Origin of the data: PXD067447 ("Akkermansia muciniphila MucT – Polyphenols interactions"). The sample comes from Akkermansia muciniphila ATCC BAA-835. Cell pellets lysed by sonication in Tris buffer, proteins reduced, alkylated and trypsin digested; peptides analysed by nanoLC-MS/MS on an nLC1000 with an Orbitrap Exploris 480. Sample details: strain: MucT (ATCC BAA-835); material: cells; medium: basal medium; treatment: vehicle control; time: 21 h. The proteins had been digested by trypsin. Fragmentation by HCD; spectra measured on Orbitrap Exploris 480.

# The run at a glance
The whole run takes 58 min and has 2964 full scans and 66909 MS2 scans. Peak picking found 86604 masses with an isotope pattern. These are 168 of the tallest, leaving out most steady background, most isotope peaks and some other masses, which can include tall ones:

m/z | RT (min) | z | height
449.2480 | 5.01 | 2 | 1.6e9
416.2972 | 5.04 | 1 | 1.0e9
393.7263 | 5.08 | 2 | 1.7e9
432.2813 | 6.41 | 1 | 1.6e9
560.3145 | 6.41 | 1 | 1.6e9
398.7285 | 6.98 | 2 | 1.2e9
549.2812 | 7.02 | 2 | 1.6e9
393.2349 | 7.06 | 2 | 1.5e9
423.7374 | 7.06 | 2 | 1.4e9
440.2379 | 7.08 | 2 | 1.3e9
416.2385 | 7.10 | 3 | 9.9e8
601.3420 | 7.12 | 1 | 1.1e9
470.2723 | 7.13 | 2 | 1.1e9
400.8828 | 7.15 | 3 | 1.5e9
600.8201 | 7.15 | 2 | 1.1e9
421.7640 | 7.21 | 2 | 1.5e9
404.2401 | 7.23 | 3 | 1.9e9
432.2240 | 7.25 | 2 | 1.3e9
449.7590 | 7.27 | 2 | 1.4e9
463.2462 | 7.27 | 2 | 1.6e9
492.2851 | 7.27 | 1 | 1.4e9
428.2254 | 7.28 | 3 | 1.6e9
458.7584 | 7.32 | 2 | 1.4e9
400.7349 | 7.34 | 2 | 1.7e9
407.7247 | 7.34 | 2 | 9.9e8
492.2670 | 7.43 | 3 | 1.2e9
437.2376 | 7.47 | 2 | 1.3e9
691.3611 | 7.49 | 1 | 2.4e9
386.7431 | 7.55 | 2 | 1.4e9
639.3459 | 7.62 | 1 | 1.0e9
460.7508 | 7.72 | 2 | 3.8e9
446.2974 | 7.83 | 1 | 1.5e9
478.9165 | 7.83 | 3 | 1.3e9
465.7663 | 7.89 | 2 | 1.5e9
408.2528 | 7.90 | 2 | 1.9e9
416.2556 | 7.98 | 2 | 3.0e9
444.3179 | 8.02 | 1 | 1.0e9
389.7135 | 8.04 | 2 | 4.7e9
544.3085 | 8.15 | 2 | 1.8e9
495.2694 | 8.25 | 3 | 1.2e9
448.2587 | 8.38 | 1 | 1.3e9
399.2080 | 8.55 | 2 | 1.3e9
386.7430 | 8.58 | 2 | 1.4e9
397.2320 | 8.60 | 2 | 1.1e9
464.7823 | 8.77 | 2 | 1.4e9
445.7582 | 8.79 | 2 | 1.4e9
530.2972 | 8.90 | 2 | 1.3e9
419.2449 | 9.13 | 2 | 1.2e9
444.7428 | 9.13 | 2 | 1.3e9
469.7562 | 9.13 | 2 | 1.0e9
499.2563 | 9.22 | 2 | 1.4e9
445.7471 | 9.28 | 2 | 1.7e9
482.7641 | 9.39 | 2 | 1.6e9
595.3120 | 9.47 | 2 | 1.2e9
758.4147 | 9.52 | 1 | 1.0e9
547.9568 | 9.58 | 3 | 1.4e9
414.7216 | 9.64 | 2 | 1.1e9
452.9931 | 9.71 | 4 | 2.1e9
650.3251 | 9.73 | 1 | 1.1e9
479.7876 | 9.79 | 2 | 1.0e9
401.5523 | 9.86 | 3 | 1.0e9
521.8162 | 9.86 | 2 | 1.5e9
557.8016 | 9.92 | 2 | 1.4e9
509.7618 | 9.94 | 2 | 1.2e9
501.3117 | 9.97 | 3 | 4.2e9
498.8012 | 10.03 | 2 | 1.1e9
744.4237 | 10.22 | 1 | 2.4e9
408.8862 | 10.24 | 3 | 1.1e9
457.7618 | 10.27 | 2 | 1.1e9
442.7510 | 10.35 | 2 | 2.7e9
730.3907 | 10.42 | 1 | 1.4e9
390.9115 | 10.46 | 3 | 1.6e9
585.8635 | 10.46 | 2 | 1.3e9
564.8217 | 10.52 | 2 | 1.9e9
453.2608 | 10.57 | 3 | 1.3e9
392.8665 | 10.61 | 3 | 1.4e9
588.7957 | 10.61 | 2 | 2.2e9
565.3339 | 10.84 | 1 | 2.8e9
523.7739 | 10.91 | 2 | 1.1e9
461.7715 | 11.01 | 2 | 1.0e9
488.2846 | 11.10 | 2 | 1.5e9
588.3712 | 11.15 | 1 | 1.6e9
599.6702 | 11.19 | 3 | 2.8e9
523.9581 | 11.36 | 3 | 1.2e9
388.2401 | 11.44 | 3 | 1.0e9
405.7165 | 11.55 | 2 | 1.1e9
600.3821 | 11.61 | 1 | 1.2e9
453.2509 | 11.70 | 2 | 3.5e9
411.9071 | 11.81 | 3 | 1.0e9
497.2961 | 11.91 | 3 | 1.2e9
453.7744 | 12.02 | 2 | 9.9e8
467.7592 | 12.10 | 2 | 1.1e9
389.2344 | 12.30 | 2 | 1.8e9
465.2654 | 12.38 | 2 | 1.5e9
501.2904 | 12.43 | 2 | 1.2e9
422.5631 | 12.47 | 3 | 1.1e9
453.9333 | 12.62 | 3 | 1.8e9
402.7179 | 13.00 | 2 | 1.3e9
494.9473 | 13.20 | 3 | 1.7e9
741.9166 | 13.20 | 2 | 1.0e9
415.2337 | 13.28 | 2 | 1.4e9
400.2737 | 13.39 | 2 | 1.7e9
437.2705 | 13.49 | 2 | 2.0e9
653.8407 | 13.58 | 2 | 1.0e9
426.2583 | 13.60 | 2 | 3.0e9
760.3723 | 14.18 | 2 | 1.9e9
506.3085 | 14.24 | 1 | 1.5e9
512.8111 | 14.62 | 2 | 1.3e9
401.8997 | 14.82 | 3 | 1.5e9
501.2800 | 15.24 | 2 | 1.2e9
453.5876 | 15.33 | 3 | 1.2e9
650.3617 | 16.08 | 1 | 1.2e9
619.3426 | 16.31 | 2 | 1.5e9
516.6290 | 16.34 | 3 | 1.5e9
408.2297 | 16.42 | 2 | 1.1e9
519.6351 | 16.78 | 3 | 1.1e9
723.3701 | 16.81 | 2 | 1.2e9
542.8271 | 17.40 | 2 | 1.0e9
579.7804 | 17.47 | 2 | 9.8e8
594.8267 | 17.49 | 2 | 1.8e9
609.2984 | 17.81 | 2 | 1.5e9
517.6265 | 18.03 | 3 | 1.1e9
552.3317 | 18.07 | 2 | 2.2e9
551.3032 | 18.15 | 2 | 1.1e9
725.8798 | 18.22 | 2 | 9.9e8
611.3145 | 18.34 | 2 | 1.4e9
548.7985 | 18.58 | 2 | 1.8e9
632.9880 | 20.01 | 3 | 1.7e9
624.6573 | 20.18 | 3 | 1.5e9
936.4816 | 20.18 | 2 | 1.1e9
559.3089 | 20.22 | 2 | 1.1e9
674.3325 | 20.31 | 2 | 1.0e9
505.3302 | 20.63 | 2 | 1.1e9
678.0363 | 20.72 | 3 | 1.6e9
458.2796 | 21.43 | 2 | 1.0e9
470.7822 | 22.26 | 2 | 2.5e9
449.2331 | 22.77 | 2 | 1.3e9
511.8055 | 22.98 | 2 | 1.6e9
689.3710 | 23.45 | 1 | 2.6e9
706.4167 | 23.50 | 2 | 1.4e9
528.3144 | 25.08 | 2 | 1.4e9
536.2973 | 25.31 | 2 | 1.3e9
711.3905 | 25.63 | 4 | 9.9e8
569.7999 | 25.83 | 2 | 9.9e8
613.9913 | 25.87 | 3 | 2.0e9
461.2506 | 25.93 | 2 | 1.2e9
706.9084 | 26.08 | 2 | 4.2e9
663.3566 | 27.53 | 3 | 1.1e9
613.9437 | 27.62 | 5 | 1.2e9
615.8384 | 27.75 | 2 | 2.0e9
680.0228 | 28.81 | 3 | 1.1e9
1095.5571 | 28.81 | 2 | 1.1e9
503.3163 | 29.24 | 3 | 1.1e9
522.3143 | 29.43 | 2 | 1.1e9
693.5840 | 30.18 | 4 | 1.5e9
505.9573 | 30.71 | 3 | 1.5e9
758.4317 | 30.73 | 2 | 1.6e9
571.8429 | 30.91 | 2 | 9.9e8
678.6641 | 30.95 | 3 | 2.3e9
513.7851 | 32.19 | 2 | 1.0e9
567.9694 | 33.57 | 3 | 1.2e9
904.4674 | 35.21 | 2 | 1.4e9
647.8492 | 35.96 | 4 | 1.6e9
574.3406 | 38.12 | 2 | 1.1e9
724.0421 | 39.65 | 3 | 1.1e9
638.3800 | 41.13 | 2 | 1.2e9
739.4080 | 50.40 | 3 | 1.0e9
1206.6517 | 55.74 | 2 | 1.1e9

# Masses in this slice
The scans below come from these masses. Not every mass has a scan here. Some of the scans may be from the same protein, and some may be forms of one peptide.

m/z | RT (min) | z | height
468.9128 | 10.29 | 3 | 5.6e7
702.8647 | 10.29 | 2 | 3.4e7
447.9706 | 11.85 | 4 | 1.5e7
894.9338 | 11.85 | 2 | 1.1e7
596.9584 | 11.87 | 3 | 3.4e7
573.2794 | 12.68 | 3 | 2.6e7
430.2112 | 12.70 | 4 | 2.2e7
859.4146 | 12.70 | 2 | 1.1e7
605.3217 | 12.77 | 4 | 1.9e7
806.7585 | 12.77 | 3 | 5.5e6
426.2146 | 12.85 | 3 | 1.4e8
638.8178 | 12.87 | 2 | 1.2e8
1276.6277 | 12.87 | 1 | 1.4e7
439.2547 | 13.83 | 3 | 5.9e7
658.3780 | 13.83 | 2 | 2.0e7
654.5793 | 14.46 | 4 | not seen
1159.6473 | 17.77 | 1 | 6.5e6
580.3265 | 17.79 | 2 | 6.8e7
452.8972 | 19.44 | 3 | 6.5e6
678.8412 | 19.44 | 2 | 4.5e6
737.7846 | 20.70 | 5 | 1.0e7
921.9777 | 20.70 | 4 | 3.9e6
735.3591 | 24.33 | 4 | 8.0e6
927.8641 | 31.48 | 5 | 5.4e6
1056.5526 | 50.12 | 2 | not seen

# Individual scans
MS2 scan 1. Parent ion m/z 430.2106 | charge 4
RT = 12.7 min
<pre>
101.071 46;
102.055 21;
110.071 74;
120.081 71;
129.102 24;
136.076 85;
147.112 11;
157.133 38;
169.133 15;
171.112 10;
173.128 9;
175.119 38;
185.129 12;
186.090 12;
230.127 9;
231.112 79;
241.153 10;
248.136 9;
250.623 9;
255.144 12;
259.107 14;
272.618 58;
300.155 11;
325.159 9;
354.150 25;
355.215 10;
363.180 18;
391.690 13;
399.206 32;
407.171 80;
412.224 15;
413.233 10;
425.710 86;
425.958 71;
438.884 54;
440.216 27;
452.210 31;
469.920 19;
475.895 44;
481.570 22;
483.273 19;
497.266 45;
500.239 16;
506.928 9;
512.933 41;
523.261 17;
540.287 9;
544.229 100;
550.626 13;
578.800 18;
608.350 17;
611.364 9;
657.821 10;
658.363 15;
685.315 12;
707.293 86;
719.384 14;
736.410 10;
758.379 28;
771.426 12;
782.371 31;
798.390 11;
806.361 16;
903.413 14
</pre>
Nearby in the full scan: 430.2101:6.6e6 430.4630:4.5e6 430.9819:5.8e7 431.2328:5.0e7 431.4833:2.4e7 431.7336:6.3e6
Ranked matches: {"QFQGRPTPVYHCER": "99%"}
Protein: Tryptophan synthase beta chain (trpB, B2UM74)
Fragment annotation:
<pre>
101.071 46 a1+;
102.055 21 E immonium;
110.071 74 H immonium;
120.081 71 F immonium;
129.102 24 ?;
136.076 85 Y immonium;
147.112 11 ?;
157.133 38 ?;
169.133 15 ?;
171.112 10 ?;
173.128 9 ?;
175.119 38 y1+;
185.129 12 ?;
186.090 12 ?;
230.127 9 ?;
231.112 79 ?;
241.153 10 ?;
248.136 9 a2+;
250.623 9 ?;
255.144 12 ?;
259.107 14 b2-NH3+;
272.618 58 y4++;
300.155 11 b5-H2O++;
325.159 9 ?;
354.150 25 y5++;
355.215 10 ?;
363.180 18 ?;
391.690 13 ?;
399.206 32 b7-H2O++;
407.171 80 y3+;
412.224 15 ?;
413.233 10 ?;
425.710 86 prec-H2O++++;
425.958 71 prec-NH3++++;
438.884 54 y11+++;
440.216 27 ?;
452.210 31 y7++;
469.920 19 ?;
475.895 44 ?;
481.570 22 y12+++;
483.273 19 ?;
497.266 45 b9-H2O++;
500.239 16 ?;
506.928 9 ?;
512.933 41 ?;
523.261 17 ?;
540.287 9 ?;
544.229 100 y4+;
550.626 13 ?;
578.800 18 b10-H2O++;
608.350 17 ?;
611.364 9 ?;
657.821 10 y11++;
658.363 15 ?;
685.315 12 ?;
707.293 86 y5+;
719.384 14 ?;
736.410 10 ?;
758.379 28 ?;
771.426 12 ?;
782.371 31 ?;
798.390 11 b7-NH3+;
806.361 16 y6+;
903.413 14 y7+
</pre>
Likely co-fragmented peptide: ALEKRPFPPGQHGMR (4+), giving b2+ 185.129, y3+ 363.180, y4+ 500.239, y6+ 685.315, y7+ 782.371

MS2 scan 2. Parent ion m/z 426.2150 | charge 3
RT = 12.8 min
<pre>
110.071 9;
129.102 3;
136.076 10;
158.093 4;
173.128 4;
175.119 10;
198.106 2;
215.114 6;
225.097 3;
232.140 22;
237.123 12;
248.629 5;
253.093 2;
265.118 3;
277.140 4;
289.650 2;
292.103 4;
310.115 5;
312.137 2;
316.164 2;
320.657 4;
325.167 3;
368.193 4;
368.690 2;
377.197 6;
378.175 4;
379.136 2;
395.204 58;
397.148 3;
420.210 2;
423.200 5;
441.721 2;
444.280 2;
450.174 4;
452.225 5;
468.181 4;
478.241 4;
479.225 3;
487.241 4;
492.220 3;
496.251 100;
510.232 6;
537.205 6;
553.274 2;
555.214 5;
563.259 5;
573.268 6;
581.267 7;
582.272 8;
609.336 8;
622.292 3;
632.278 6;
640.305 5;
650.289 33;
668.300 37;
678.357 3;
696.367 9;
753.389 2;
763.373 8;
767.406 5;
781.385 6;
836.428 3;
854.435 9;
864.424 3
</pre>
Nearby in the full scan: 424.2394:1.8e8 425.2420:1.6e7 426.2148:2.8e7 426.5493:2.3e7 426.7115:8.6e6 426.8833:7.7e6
Ranked matches: {"LGDHSASITYGR": "99%"}
Protein: Tryptophan synthase beta chain (trpB, B2UM74)
Fragment annotation:
<pre>
110.071 9 H immonium;
129.102 3 ?;
136.076 10 Y immonium;
158.093 4 y1-NH3+;
173.128 4 ?;
175.119 10 y1+;
198.106 2 y3++;
215.114 6 y2-NH3+;
225.097 3 int. HS;
232.140 22 y2+;
237.123 12 int. TY-CO;
248.629 5 y4++;
253.093 2 int. DH;
265.118 3 int. TY;
277.140 4 ?;
289.650 2 ?;
292.103 4 ?;
310.115 5 int. GDH;
312.137 2 ?;
316.164 2 ?;
320.657 4 ?;
325.167 3 ?;
368.193 4 ?;
368.690 2 ?;
377.197 6 ?;
378.175 4 y3-NH3+;
379.136 2 ?;
395.204 58 y3+;
397.148 3 int. GDHS;
420.210 2 prec-H2O+++;
423.200 5 b4+;
441.721 2 b9++;
444.280 2 ?;
450.174 4 ?;
452.225 5 ?;
468.181 4 ?;
478.241 4 y4-H2O+;
479.225 3 y4-NH3+;
487.241 4 y9-H2O++;
492.220 3 b5-H2O+;
496.251 100 y4+;
510.232 6 b5+;
537.205 6 ?;
553.274 2 a6+;
555.214 5 ?;
563.259 5 b6-H2O+;
573.268 6 y11-H2O++;
581.267 7 b6+;
582.272 8 y11++;
609.336 8 y5+;
622.292 3 ?;
632.278 6 ?;
640.305 5 a7+;
650.289 33 b7-H2O+;
668.300 37 b7+;
678.357 3 y6-H2O+;
696.367 9 y6+;
753.389 2 a8+;
763.373 8 b8-H2O+;
767.406 5 y7+;
781.385 6 b8+;
836.428 3 y8-H2O+;
854.435 9 y8+;
864.424 3 b9-H2O+
</pre>

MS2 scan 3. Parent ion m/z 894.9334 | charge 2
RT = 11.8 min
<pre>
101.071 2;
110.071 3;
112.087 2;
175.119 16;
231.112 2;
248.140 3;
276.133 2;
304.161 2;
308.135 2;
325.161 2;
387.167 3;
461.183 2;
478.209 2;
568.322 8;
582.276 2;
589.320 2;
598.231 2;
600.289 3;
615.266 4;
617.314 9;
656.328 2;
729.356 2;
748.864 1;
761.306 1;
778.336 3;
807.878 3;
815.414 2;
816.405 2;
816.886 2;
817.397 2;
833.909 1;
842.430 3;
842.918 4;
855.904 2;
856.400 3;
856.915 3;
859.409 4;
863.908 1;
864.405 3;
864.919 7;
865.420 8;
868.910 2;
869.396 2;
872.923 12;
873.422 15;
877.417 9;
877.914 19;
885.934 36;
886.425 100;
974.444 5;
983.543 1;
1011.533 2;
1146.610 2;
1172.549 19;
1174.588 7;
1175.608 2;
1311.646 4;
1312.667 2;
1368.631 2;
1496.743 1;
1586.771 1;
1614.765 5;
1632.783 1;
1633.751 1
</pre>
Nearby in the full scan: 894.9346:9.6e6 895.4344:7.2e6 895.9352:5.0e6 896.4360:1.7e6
Compared with scan 1, the neutral mass is about 71.04 Da heavier. Recurring here: that scan's y1+. Moved by the same mass: that scan's y3+ to 478.209, y4+ to 615.266, y5+ to 778.336, y7+ to 974.444.
Ranked matches: {"QFQGRPTPVYHC(+71.04)ER": "90%"}
Protein: Tryptophan synthase beta chain (trpB, B2UM74)
Fragment annotation:
<pre>
101.071 2 a1+;
110.071 3 H immonium;
112.087 2 R-NH3 immonium;
175.119 16 y1+;
231.112 2 ?;
248.140 3 a2+;
276.133 2 b2+;
304.161 2 y2+;
308.135 2 ?;
325.161 2 ?;
387.167 3 b3-NH3+;
461.183 2 y3-NH3+;
478.209 2 y3+;
568.322 8 ?;
582.276 2 ?;
589.320 2 a5+;
598.231 2 y4-NH3+;
600.289 3 b5-NH3+;
615.266 4 y4+;
617.314 9 b5+;
656.328 2 b11++;
729.356 2 ?;
748.864 1 y12-NH3++;
761.306 1 y5-NH3+;
778.336 3 y5+;
807.878 3 b13++;
815.414 2 b7+;
816.405 2 ?;
816.886 2 ?;
817.397 2 ?;
833.909 1 ?;
842.430 3 ?;
842.918 4 ?;
855.904 2 ?;
856.400 3 ?;
856.915 3 ?;
859.409 4 ?;
863.908 1 ?;
864.405 3 ?;
864.919 7 ?;
865.420 8 ?;
868.910 2 ?;
869.396 2 ?;
872.923 12 ?;
873.422 15 ?;
877.417 9 ?;
877.914 19 ?;
885.934 36 prec-H2O++;
886.425 100 prec-NH3++;
974.444 5 y7+;
983.543 1 a9+;
1011.533 2 b9+;
1146.610 2 a10+;
1172.549 19 y9+;
1174.588 7 b10+;
1175.608 2 ?;
1311.646 4 b11+;
1312.667 2 ?;
1368.631 2 y11-NH3+;
1496.743 1 ?;
1586.771 1 ?;
1614.765 5 b13+;
1632.783 1 ?;
1633.751 1 ?
</pre>

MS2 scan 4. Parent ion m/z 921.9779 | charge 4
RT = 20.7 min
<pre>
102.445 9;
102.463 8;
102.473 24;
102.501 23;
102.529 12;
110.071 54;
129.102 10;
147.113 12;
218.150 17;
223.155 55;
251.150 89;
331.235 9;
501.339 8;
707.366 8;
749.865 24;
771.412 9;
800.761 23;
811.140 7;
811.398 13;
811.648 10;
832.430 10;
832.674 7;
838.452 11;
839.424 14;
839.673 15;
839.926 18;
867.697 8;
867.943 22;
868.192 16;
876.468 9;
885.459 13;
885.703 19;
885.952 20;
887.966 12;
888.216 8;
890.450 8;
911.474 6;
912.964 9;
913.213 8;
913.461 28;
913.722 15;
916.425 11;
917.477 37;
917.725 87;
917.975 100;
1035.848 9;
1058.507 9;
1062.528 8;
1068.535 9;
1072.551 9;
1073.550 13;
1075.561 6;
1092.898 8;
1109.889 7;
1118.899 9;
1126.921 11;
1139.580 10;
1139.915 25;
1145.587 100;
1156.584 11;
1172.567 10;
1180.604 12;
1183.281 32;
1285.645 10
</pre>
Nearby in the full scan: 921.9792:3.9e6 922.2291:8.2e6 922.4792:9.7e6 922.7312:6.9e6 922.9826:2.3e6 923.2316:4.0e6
Ranked matches: {"HLGTSQIYLKREDLNHTGAHKLNHCMGEGLLAK": "90%"}
Protein: Tryptophan synthase beta chain (trpB, B2UM74)
Fragment annotation:
<pre>
102.445 9 ?;
102.463 8 ?;
102.473 24 ?;
102.501 23 ?;
102.529 12 ?;
110.071 54 H immonium;
129.102 10 y1-H2O+;
147.113 12 y1+;
218.150 17 y2+;
223.155 55 a2+;
251.150 89 b2+;
331.235 9 y3+;
501.339 8 y5+;
707.366 8 y13++;
749.865 24 ?;
771.412 9 b13++;
800.761 23 b21+++;
811.140 7 ?;
811.398 13 ?;
811.648 10 ?;
832.430 10 ?;
832.674 7 ?;
838.452 11 b22+++;
839.424 14 ?;
839.673 15 ?;
839.926 18 y16++;
867.697 8 ?;
867.943 22 ?;
868.192 16 ?;
876.468 9 b23+++;
885.459 13 ?;
885.703 19 ?;
885.952 20 ?;
887.966 12 ?;
888.216 8 ?;
890.450 8 y17++;
911.474 6 ?;
912.964 9 ?;
913.213 8 ?;
913.461 28 ?;
913.722 15 ?;
916.425 11 ?;
917.477 37 prec-H2O++++;
917.725 87 prec-NH3++++;
917.975 100 prec-NH3++++ isotope;
1035.848 9 ?;
1058.507 9 y10+;
1062.528 8 ?;
1068.535 9 ?;
1072.551 9 y20++;
1073.550 13 ?;
1075.561 6 ?;
1092.898 8 y29+++;
1109.889 7 ?;
1118.899 9 b30+++;
1126.921 11 ?;
1139.580 10 ?;
1139.915 25 ?;
1145.587 100 y31+++;
1156.584 11 b31+++;
1172.567 10 y11+;
1180.604 12 ?;
1183.281 32 y32+++;
1285.645 10 y12+
</pre>

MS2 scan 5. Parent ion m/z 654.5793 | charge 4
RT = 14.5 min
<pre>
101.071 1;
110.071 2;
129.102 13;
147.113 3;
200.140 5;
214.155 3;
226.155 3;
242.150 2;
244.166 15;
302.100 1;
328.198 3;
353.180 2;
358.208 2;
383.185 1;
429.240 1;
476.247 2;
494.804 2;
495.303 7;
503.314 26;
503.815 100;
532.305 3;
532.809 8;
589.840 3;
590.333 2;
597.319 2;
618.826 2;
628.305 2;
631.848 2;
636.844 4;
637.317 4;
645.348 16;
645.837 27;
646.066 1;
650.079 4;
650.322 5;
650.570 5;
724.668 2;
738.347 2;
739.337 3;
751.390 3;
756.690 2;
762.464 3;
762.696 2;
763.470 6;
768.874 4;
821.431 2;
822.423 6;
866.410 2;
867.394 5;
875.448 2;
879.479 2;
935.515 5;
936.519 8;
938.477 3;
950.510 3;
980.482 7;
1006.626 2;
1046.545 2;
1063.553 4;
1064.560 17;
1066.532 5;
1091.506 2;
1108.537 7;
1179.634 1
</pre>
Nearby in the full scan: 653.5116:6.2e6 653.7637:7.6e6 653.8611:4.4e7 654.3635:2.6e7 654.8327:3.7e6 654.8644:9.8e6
Ranked matches: {"REDLNHTGAHKLNHC(+71.04)MGEGLLAK": "30%", "other": "70%"}
Protein: Tryptophan synthase beta chain (trpB, B2UM74), if the peptide is right
Fragment annotation:
<pre>
101.071 1 ?;
110.071 2 H immonium;
129.102 13 y1-H2O+;
147.113 3 y1+;
200.140 5 y2-H2O+;
214.155 3 ?;
226.155 3 ?;
242.150 2 ?;
244.166 15 ?;
302.100 1 ?;
328.198 3 ?;
353.180 2 ?;
358.208 2 ?;
383.185 1 b6++;
429.240 1 ?;
476.247 2 ?;
494.804 2 ?;
495.303 7 ?;
503.314 26 ?;
503.815 100 ?;
532.305 3 ?;
532.809 8 ?;
589.840 3 ?;
590.333 2 ?;
597.319 2 ?;
618.826 2 ?;
628.305 2 b5+;
631.848 2 ?;
636.844 4 ?;
637.317 4 ?;
645.348 16 ?;
645.837 27 ?;
646.066 1 ?;
650.079 4 prec-H2O++++;
650.322 5 prec-NH3++++;
650.570 5 prec-NH3++++ isotope;
724.668 2 b19+++;
738.347 2 ?;
739.337 3 ?;
751.390 3 ?;
756.690 2 ?;
762.464 3 ?;
762.696 2 ?;
763.470 6 ?;
768.874 4 ?;
821.431 2 ?;
822.423 6 ?;
866.410 2 b7+;
867.394 5 ?;
875.448 2 y16++;
879.479 2 ?;
935.515 5 ?;
936.519 8 ?;
938.477 3 ?;
950.510 3 ?;
980.482 7 ?;
1006.626 2 ?;
1046.545 2 ?;
1063.553 4 ?;
1064.560 17 ?;
1066.532 5 ?;
1091.506 2 ?;
1108.537 7 ?;
1179.634 1 ?
</pre>

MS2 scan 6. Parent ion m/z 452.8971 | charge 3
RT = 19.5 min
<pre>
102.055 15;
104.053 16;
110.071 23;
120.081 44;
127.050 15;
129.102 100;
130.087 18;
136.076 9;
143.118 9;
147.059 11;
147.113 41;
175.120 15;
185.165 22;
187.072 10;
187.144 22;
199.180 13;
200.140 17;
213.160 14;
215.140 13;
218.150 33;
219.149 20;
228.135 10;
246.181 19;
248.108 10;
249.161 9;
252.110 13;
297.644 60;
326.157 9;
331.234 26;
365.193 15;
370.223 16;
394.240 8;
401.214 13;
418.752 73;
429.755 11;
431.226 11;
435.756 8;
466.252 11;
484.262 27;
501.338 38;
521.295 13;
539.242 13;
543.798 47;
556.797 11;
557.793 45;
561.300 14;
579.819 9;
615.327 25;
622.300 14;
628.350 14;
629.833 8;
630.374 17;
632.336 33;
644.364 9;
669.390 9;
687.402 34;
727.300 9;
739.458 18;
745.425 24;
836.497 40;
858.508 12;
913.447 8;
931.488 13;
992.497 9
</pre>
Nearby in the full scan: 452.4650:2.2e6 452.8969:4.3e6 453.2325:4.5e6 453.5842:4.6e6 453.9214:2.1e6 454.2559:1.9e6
Compared with scan 4, this peptide measures about 2328.21 Da lighter. Recurring here: scan 4's y1+, y2+, y3+ and y5+.
Ranked matches: {"LNHC(+71.04)MGEGLLAK": "90%"}
Protein: Tryptophan synthase beta chain (trpB, B2UM74)
Fragment annotation:
<pre>
102.055 15 E immonium;
104.053 16 M immonium;
110.071 23 H immonium;
120.081 44 ?;
127.050 15 ?;
129.102 100 y1-H2O+;
130.087 18 y1-NH3+;
136.076 9 ?;
143.118 9 ?;
147.059 11 ?;
147.113 41 y1+;
175.120 15 ?;
185.165 22 ?;
187.072 10 ?;
187.144 22 ?;
199.180 13 ?;
200.140 17 a2+;
213.160 14 ?;
215.140 13 ?;
218.150 33 y2+;
219.149 20 ?;
228.135 10 b2+;
246.181 19 ?;
248.108 10 ?;
249.161 9 ?;
252.110 13 ?;
297.644 60 ?;
326.157 9 ?;
331.234 26 y3+;
365.193 15 b3+;
370.223 16 ?;
394.240 8 ?;
401.214 13 y8-NH3++;
418.752 73 ?;
429.755 11 ?;
431.226 11 ?;
435.756 8 ?;
466.252 11 ?;
484.262 27 ?;
501.338 38 y5+;
521.295 13 ?;
539.242 13 b4+;
543.798 47 ?;
556.797 11 ?;
557.793 45 ?;
561.300 14 ?;
579.819 9 ?;
615.327 25 ?;
622.300 14 y11++;
628.350 14 ?;
629.833 8 ?;
630.374 17 y6+;
632.336 33 ?;
644.364 9 ?;
669.390 9 y7-H2O+;
687.402 34 y7+;
727.300 9 b6+;
739.458 18 ?;
745.425 24 ?;
836.497 40 ?;
858.508 12 ?;
913.447 8 ?;
931.488 13 ?;
992.497 9 y9+
</pre>

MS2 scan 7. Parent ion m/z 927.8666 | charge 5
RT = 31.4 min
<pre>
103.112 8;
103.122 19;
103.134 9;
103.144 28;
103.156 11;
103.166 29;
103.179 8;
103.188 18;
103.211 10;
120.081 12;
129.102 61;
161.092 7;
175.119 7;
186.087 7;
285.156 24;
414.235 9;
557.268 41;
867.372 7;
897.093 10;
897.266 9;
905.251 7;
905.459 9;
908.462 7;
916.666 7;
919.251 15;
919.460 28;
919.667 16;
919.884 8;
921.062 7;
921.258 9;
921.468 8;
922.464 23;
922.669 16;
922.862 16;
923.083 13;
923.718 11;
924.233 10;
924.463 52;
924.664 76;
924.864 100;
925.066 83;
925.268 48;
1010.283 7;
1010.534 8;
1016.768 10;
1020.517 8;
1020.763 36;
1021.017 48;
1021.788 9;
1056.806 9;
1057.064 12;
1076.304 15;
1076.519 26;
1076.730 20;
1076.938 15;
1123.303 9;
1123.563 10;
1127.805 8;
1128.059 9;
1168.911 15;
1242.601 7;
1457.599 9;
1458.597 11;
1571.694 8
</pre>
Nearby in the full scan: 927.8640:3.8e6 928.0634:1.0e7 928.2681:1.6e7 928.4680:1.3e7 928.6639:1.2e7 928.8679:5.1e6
Ranked matches: none found

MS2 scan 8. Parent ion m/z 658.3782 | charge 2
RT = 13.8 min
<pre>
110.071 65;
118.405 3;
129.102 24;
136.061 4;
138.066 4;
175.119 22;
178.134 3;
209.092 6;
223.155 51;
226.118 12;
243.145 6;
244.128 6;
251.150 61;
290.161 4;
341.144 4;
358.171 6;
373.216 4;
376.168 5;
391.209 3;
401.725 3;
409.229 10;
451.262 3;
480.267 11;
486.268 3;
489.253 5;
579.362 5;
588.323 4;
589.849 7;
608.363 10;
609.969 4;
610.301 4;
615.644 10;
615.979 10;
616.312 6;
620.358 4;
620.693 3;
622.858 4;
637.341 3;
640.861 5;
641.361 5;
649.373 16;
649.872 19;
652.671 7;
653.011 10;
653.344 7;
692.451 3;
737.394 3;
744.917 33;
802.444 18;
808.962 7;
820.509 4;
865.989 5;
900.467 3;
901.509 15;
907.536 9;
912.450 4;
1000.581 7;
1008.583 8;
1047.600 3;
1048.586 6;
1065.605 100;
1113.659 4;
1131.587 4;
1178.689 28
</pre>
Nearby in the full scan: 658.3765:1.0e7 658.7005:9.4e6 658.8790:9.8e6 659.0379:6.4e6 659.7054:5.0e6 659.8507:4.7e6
Ranked matches: {"HLGTSQIYLKR": "99%"}
Protein: Tryptophan synthase beta chain (trpB, B2UM74)
Fragment annotation:
<pre>
110.071 65 H immonium;
118.405 3 ?;
129.102 24 ?;
136.061 4 ?;
138.066 4 ?;
175.119 22 y1+;
178.134 3 ?;
209.092 6 ?;
223.155 51 a2+;
226.118 12 ?;
243.145 6 ?;
244.128 6 ?;
251.150 61 b2+;
290.161 4 b3-H2O+;
341.144 4 ?;
358.171 6 ?;
373.216 4 ?;
376.168 5 ?;
391.209 3 b4-H2O+;
401.725 3 ?;
409.229 10 ?;
451.262 3 ?;
480.267 11 ?;
486.268 3 ?;
489.253 5 ?;
579.362 5 y4+;
588.323 4 ?;
589.849 7 y10++;
608.363 10 ?;
609.969 4 ?;
610.301 4 ?;
615.644 10 ?;
615.979 10 ?;
616.312 6 ?;
620.358 4 ?;
620.693 3 ?;
622.858 4 ?;
637.341 3 ?;
640.861 5 ?;
641.361 5 ?;
649.373 16 prec-H2O++;
649.872 19 prec-H2O++ isotope;
652.671 7 ?;
653.011 10 ?;
653.344 7 ?;
692.451 3 y5+;
737.394 3 b7+;
744.917 33 ?;
802.444 18 ?;
808.962 7 ?;
820.509 4 y6+;
865.989 5 ?;
900.467 3 ?;
901.509 15 ?;
907.536 9 y7+;
912.450 4 ?;
1000.581 7 ?;
1008.583 8 y8+;
1047.600 3 y9-H2O+;
1048.586 6 y9-NH3+;
1065.605 100 y9+;
1113.659 4 ?;
1131.587 4 ?;
1178.689 28 y10+
</pre>
Likely co-fragmented peptide: DKDKPFMLVVGHKAPHR (3+), giving b2+ 244.128, y3+ 409.229, y4+ 480.267, y5+ 608.363, y7+ 802.444, y8+ 901.509, y9+ 1000.581, y10+ 1113.659

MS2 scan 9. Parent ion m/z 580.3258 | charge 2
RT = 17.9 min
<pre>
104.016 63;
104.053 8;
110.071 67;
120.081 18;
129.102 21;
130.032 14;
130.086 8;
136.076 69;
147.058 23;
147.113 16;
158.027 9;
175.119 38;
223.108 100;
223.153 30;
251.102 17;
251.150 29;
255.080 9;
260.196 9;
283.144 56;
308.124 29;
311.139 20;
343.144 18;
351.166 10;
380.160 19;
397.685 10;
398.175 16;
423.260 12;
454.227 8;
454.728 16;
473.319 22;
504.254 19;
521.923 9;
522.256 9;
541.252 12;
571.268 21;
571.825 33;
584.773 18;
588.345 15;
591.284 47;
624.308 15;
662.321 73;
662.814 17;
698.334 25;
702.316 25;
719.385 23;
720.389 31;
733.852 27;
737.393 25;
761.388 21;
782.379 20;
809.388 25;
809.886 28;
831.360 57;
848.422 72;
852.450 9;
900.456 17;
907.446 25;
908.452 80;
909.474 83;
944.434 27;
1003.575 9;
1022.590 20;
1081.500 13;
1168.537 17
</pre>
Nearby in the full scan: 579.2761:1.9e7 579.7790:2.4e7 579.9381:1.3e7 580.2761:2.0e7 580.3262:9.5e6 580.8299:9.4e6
Compared with scan 8, the neutral mass is about 156.10 Da lighter. The peaks in common include scan 8's b2+ and b7+. Moved by the same mass: that scan's y4+ to 423.260 (y3+ here), y10+ to 1022.590 (y9+ here).
Ranked matches: {"HLGTSQIYLK": "99%"}
Protein: Tryptophan synthase beta chain (trpB, B2UM74)
Fragment annotation:
<pre>
104.016 63 ?;
104.053 8 ?;
110.071 67 H immonium;
120.081 18 ?;
129.102 21 y1-H2O+;
130.032 14 ?;
130.086 8 y1-NH3+;
136.076 69 Y immonium;
147.058 23 ?;
147.113 16 y1+;
158.027 9 ?;
175.119 38 ?;
223.108 100 ?;
223.153 30 a2+;
251.102 17 ?;
251.150 29 b2+;
255.080 9 ?;
260.196 9 y2+;
283.144 56 ?;
308.124 29 ?;
311.139 20 ?;
343.144 18 ?;
351.166 10 ?;
380.160 19 ?;
397.685 10 ?;
398.175 16 ?;
423.260 12 y3+;
454.227 8 ?;
454.728 16 ?;
473.319 22 ?;
504.254 19 ?;
521.923 9 ?;
522.256 9 ?;
541.252 12 ?;
571.268 21 ?;
571.825 33 ?;
584.773 18 ?;
588.345 15 ?;
591.284 47 ?;
624.308 15 b6+;
662.321 73 ?;
662.814 17 ?;
698.334 25 ?;
702.316 25 ?;
719.385 23 b7-H2O+;
720.389 31 ?;
733.852 27 ?;
737.393 25 b7+;
761.388 21 ?;
782.379 20 ?;
809.388 25 ?;
809.886 28 ?;
831.360 57 ?;
848.422 72 ?;
852.450 9 ?;
900.456 17 b8+;
907.446 25 ?;
908.452 80 ?;
909.474 83 ?;
944.434 27 ?;
1003.575 9 ?;
1022.590 20 y9+;
1081.500 13 ?;
1168.537 17 ?
</pre>
Likely co-fragmented peptide: YFSVASGGGTGR (2+), giving y1+ 175.119, b2+ 311.139, y6+ 504.254, y7+ 591.284, y8+ 662.321, y9+ 761.388, y10+ 848.422

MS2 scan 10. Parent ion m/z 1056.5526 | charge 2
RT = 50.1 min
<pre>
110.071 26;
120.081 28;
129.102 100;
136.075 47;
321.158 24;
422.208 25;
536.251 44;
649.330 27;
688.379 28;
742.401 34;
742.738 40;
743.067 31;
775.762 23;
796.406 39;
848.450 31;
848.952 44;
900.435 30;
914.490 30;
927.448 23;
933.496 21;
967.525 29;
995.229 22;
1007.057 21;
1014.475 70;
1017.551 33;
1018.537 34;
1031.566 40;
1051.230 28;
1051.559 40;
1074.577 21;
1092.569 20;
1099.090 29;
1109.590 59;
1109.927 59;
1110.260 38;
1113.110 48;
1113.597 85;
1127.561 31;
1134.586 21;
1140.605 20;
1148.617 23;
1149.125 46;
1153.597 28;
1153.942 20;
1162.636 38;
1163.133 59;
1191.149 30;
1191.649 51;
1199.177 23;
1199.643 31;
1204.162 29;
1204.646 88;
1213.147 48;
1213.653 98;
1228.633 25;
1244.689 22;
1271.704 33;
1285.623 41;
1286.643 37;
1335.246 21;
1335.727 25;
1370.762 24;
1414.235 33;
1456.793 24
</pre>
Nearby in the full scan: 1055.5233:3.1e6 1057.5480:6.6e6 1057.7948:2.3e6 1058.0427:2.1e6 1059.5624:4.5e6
Ranked matches: unassigned

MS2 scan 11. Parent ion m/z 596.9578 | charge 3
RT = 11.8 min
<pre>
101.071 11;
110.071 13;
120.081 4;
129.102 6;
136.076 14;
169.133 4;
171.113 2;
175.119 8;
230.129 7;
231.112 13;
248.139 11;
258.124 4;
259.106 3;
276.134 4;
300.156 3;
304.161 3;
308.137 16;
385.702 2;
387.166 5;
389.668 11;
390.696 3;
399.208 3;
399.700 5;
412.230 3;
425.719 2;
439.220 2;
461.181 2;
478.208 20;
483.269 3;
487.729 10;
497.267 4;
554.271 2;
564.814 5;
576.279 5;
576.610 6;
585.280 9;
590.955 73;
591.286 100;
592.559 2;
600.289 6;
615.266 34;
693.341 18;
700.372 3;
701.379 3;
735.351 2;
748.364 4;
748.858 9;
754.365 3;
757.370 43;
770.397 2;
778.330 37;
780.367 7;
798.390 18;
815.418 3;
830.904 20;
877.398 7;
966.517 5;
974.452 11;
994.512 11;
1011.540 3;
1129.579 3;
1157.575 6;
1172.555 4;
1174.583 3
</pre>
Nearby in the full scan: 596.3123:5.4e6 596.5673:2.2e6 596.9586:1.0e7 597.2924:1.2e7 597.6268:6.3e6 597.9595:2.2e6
The same neutral mass as scan 3, at another charge and at about the same time. Shared peaks include that scan's b9+, y1+, y2+, y3+, y4+, y5+, y7+ and y9+.
Ranked matches: {"QFQGRPTPVYHC(+71.04)ER": "90%"}
Protein: Tryptophan synthase beta chain (trpB, B2UM74)
Fragment annotation:
<pre>
101.071 11 a1+;
110.071 13 H immonium;
120.081 4 F immonium;
129.102 6 ?;
136.076 14 Y immonium;
169.133 4 ?;
171.113 2 ?;
175.119 8 y1+;
230.129 7 ?;
231.112 13 ?;
248.139 11 a2+;
258.124 4 b2-H2O+;
259.106 3 b2-NH3+;
276.134 4 b2+;
300.156 3 b5-H2O++;
304.161 3 y2+;
308.137 16 y4++;
385.702 2 ?;
387.166 5 b3-NH3+;
389.668 11 y5++;
390.696 3 ?;
399.208 3 b7-H2O++;
399.700 5 b7-NH3++;
412.230 3 int. GRPT;
425.719 2 ?;
439.220 2 ?;
461.181 2 y3-NH3+;
478.208 20 y3+;
483.269 3 ?;
487.729 10 y7++;
497.267 4 b9-H2O++;
554.271 2 y13+++;
564.814 5 ?;
576.279 5 ?;
576.610 6 ?;
585.280 9 ?;
590.955 73 prec-H2O+++;
591.286 100 prec-NH3+++;
592.559 2 ?;
600.289 6 b5-NH3+;
615.266 34 y4+;
693.341 18 y11++;
700.372 3 ?;
701.379 3 ?;
735.351 2 ?;
748.364 4 y12-H2O++;
748.858 9 y12-NH3++;
754.365 3 ?;
757.370 43 y12++;
770.397 2 ?;
778.330 37 y5+;
780.367 7 ?;
798.390 18 b7-NH3+;
815.418 3 b7+;
830.904 20 y13++;
877.398 7 y6+;
966.517 5 ?;
974.452 11 y7+;
994.512 11 b9-NH3+;
1011.540 3 b9+;
1129.579 3 ?;
1157.575 6 b10-NH3+;
1172.555 4 y9+;
1174.583 3 ?
</pre>

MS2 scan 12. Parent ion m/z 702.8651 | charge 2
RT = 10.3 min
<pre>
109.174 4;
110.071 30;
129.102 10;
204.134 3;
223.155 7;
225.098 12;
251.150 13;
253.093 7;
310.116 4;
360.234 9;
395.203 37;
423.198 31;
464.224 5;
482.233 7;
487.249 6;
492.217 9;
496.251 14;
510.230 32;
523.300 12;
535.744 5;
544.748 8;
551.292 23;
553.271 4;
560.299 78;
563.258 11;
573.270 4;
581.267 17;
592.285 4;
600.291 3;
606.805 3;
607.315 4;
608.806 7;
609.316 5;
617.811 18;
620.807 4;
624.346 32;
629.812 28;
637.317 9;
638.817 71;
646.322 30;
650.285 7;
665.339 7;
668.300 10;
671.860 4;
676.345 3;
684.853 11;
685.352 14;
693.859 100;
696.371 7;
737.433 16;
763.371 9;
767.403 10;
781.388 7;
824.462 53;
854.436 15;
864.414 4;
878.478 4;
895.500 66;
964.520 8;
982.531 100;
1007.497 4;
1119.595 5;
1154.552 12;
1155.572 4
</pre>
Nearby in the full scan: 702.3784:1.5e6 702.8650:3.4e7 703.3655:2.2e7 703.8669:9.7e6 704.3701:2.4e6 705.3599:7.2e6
Against scan 2, the neutral mass is about 128.09 Da heavier. The peaks in common include that scan's b4+, b5+, b6+, b7+ and b8+. Shifted by that mass: scan 2's y2+ to 360.234 (y3+ here), y3+ to 523.300 (y4+ here), y4+ to 624.346 (y5+ here), y5+ to 737.433 (y6+ here), y6+ to 824.462 (y7+ here).
Ranked matches: {"LGDHSASITYGRK": "99%"}
Protein: Tryptophan synthase beta chain (trpB, B2UM74)
Fragment annotation:
<pre>
109.174 4 ?;
110.071 30 H immonium;
129.102 10 y1-H2O+;
204.134 3 ?;
223.155 7 ?;
225.098 12 int. HS;
251.150 13 ?;
253.093 7 int. DH;
310.116 4 int. GDH;
360.234 9 y3+;
395.203 37 a4+;
423.198 31 b4+;
464.224 5 ?;
482.233 7 a5+;
487.249 6 ?;
492.217 9 b5-H2O+;
496.251 14 ?;
510.230 32 b5+;
523.300 12 y4+;
535.744 5 ?;
544.748 8 ?;
551.292 23 y10-H2O++;
553.271 4 a6+;
560.299 78 y10++;
563.258 11 b6-H2O+;
573.270 4 ?;
581.267 17 b6+;
592.285 4 ?;
600.291 3 ?;
606.805 3 ?;
607.315 4 y5-NH3+;
608.806 7 y11-H2O++;
609.316 5 ?;
617.811 18 y11++;
620.807 4 b12-H2O++;
624.346 32 y5+;
629.812 28 b12++;
637.317 9 y12-H2O++;
638.817 71 ?;
646.322 30 y12++;
650.285 7 b7-H2O+;
665.339 7 ?;
668.300 10 b7+;
671.860 4 ?;
676.345 3 ?;
684.853 11 ?;
685.352 14 ?;
693.859 100 prec-H2O++;
696.371 7 ?;
737.433 16 y6+;
763.371 9 b8-H2O+;
767.403 10 ?;
781.388 7 b8+;
824.462 53 y7+;
854.436 15 ?;
864.414 4 b9-H2O+;
878.478 4 y8-NH3+;
895.500 66 y8+;
964.520 8 y9-H2O+;
982.531 100 y9+;
1007.497 4 ?;
1119.595 5 y10+;
1154.552 12 ?;
1155.572 4 ?
</pre>

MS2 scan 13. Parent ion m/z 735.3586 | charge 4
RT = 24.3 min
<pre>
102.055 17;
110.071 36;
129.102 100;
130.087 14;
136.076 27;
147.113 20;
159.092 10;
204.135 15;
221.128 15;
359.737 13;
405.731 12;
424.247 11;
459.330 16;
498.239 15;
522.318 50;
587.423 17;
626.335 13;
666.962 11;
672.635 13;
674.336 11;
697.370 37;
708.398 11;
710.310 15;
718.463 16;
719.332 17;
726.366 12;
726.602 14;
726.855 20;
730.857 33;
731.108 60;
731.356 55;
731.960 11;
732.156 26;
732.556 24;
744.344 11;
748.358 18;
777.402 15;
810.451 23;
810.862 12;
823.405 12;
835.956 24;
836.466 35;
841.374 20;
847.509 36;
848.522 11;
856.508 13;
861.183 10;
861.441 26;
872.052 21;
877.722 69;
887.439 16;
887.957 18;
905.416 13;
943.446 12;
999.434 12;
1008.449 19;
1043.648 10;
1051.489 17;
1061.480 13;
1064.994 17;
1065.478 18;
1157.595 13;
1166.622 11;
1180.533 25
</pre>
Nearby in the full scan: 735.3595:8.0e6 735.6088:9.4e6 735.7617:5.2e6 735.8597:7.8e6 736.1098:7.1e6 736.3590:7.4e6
Ranked matches: {"EDLNHTGAHKLNHC(+71.04)MGEGLLAKYMGK": "30%", "other": "70%"}
Protein: Tryptophan synthase beta chain (trpB, B2UM74), if the peptide is right
Fragment annotation:
<pre>
102.055 17 a1+;
110.071 36 H immonium;
129.102 100 y1-H2O+;
130.087 14 y1-NH3+;
136.076 27 Y immonium;
147.113 20 y1+;
159.092 10 ?;
204.135 15 y2+;
221.128 15 ?;
359.737 13 ?;
405.731 12 y7++;
424.247 11 ?;
459.330 16 ?;
498.239 15 y4+;
522.318 50 ?;
587.423 17 ?;
626.335 13 y5+;
666.962 11 ?;
672.635 13 b18+++;
674.336 11 ?;
697.370 37 y6+;
708.398 11 ?;
710.310 15 b6+;
718.463 16 ?;
719.332 17 ?;
726.366 12 ?;
726.602 14 ?;
726.855 20 ?;
730.857 33 prec-H2O++++;
731.108 60 prec-NH3++++;
731.356 55 prec-NH3++++ isotope;
731.960 11 ?;
732.156 26 ?;
732.556 24 ?;
744.344 11 ?;
748.358 18 ?;
777.402 15 y21+++;
810.451 23 y7+;
810.862 12 ?;
823.405 12 ?;
835.956 24 ?;
836.466 35 ?;
841.374 20 ?;
847.509 36 ?;
848.522 11 ?;
856.508 13 ?;
861.183 10 ?;
861.441 26 ?;
872.052 21 ?;
877.722 69 ?;
887.439 16 ?;
887.957 18 ?;
905.416 13 ?;
943.446 12 ?;
999.434 12 b18-H2O++;
1008.449 19 b18++;
1043.648 10 ?;
1051.489 17 ?;
1061.480 13 ?;
1064.994 17 b19++;
1065.478 18 ?;
1157.595 13 ?;
1166.622 11 y11+;
1180.533 25 ?
</pre>

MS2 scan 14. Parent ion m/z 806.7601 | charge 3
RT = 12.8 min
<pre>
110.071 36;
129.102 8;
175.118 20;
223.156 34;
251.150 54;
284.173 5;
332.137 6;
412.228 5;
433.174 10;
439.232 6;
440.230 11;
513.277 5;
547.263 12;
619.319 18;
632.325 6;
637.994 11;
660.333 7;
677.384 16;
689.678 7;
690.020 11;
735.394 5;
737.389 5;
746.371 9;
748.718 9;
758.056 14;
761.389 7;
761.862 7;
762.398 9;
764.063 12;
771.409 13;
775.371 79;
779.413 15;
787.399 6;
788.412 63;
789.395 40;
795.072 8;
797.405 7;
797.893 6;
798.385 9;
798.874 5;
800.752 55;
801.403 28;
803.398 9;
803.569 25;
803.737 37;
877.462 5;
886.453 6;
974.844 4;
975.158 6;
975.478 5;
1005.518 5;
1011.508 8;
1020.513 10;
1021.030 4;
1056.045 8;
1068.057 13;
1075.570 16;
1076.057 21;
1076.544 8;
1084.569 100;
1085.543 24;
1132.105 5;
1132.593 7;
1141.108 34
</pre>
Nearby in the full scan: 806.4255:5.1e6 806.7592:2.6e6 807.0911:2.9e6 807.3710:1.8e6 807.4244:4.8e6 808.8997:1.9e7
Relative to scan 8, the neutral mass is about 1102.52 Da heavier. The peaks in common include scan 8's b2+ and b7+. Shifted by that mass, divided by the ion's charge: scan 8's y10++ to 1141.108 (y20++ here).
Ranked matches: {"HLGTSQIYLKREDLNHTGAHK": "90%"}
Protein: Tryptophan synthase beta chain (trpB, B2UM74)
Fragment annotation:
<pre>
110.071 36 H immonium;
129.102 8 y1-H2O+;
175.118 20 ?;
223.156 34 a2+;
251.150 54 b2+;
284.173 5 y2+;
332.137 6 ?;
412.228 5 y4+;
433.174 10 ?;
439.232 6 y8++;
440.230 11 ?;
513.277 5 y5+;
547.263 12 ?;
619.319 18 ?;
632.325 6 y6-H2O+;
637.994 11 ?;
660.333 7 ?;
677.384 16 ?;
689.678 7 ?;
690.020 11 ?;
735.394 5 ?;
737.389 5 b7+;
746.371 9 y7-H2O+;
748.718 9 ?;
758.056 14 ?;
761.389 7 ?;
761.862 7 ?;
762.398 9 b13-H2O++;
764.063 12 ?;
771.409 13 b13++;
775.371 79 ?;
779.413 15 ?;
787.399 6 ?;
788.412 63 ?;
789.395 40 ?;
795.072 8 ?;
797.405 7 ?;
797.893 6 ?;
798.385 9 ?;
798.874 5 ?;
800.752 55 prec-H2O+++;
801.403 28 ?;
803.398 9 ?;
803.569 25 ?;
803.737 37 ?;
877.462 5 y8+;
886.453 6 ?;
974.844 4 ?;
975.158 6 ?;
975.478 5 y9-NH3+;
1005.518 5 y17++;
1011.508 8 ?;
1020.513 10 ?;
1021.030 4 ?;
1056.045 8 y18++;
1068.057 13 b19++;
1075.570 16 y19-H2O++;
1076.057 21 y19-NH3++;
1076.544 8 ?;
1084.569 100 y19++;
1085.543 24 ?;
1132.105 5 y20-H2O++;
1132.593 7 y20-NH3++;
1141.108 34 y20++
</pre>

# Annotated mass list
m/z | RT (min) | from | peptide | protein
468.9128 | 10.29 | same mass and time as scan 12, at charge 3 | LGDHSASITYGRK | trpB
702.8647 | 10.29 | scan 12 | LGDHSASITYGRK | trpB
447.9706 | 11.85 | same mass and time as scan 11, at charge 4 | QFQGRPTPVYHC(+71.04)ER | trpB
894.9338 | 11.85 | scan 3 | QFQGRPTPVYHC(+71.04)ER | trpB
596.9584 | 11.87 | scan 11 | QFQGRPTPVYHC(+71.04)ER | trpB
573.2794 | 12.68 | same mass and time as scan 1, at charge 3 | QFQGRPTPVYHCER | trpB
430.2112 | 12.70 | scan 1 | QFQGRPTPVYHCER | trpB
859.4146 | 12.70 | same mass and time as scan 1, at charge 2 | QFQGRPTPVYHCER | trpB
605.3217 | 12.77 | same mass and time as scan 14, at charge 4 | HLGTSQIYLKREDLNHTGAHK | trpB
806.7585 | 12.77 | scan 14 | HLGTSQIYLKREDLNHTGAHK | trpB
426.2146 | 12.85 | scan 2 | LGDHSASITYGR | trpB
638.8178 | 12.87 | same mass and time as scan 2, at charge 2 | LGDHSASITYGR | trpB
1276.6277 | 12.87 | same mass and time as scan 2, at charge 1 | LGDHSASITYGR | trpB
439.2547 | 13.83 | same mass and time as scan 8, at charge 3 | HLGTSQIYLKR | trpB
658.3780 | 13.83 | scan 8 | HLGTSQIYLKR | trpB
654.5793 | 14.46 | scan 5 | REDLNHTGAHKLNHC(+71.04)MGEGLLAK (only a guess) | trpB, if the peptide is right
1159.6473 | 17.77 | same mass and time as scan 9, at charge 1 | HLGTSQIYLK | trpB
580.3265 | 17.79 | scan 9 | HLGTSQIYLK | trpB
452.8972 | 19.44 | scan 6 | LNHC(+71.04)MGEGLLAK | trpB
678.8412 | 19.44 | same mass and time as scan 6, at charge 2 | LNHC(+71.04)MGEGLLAK | trpB
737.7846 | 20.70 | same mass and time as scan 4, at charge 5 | HLGTSQIYLKREDLNHTGAHKLNHCMGEGLLAK | trpB
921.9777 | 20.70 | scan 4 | HLGTSQIYLKREDLNHTGAHKLNHCMGEGLLAK | trpB
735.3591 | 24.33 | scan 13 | EDLNHTGAHKLNHC(+71.04)MGEGLLAKYMGK (only a guess) | trpB, if the peptide is right
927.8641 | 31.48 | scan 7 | unknown | -
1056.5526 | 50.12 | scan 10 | unknown | -

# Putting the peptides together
- Scans 1, 2, 3, 4, 6, 8, 9, 11, 12 and 14: 8 peptides of Tryptophan synthase beta chain (trpB, B2UM74). These scans cover residues 59-72, 76-108 and 272-284 of its 407 residues. Scans 5 and 13 may belong here too.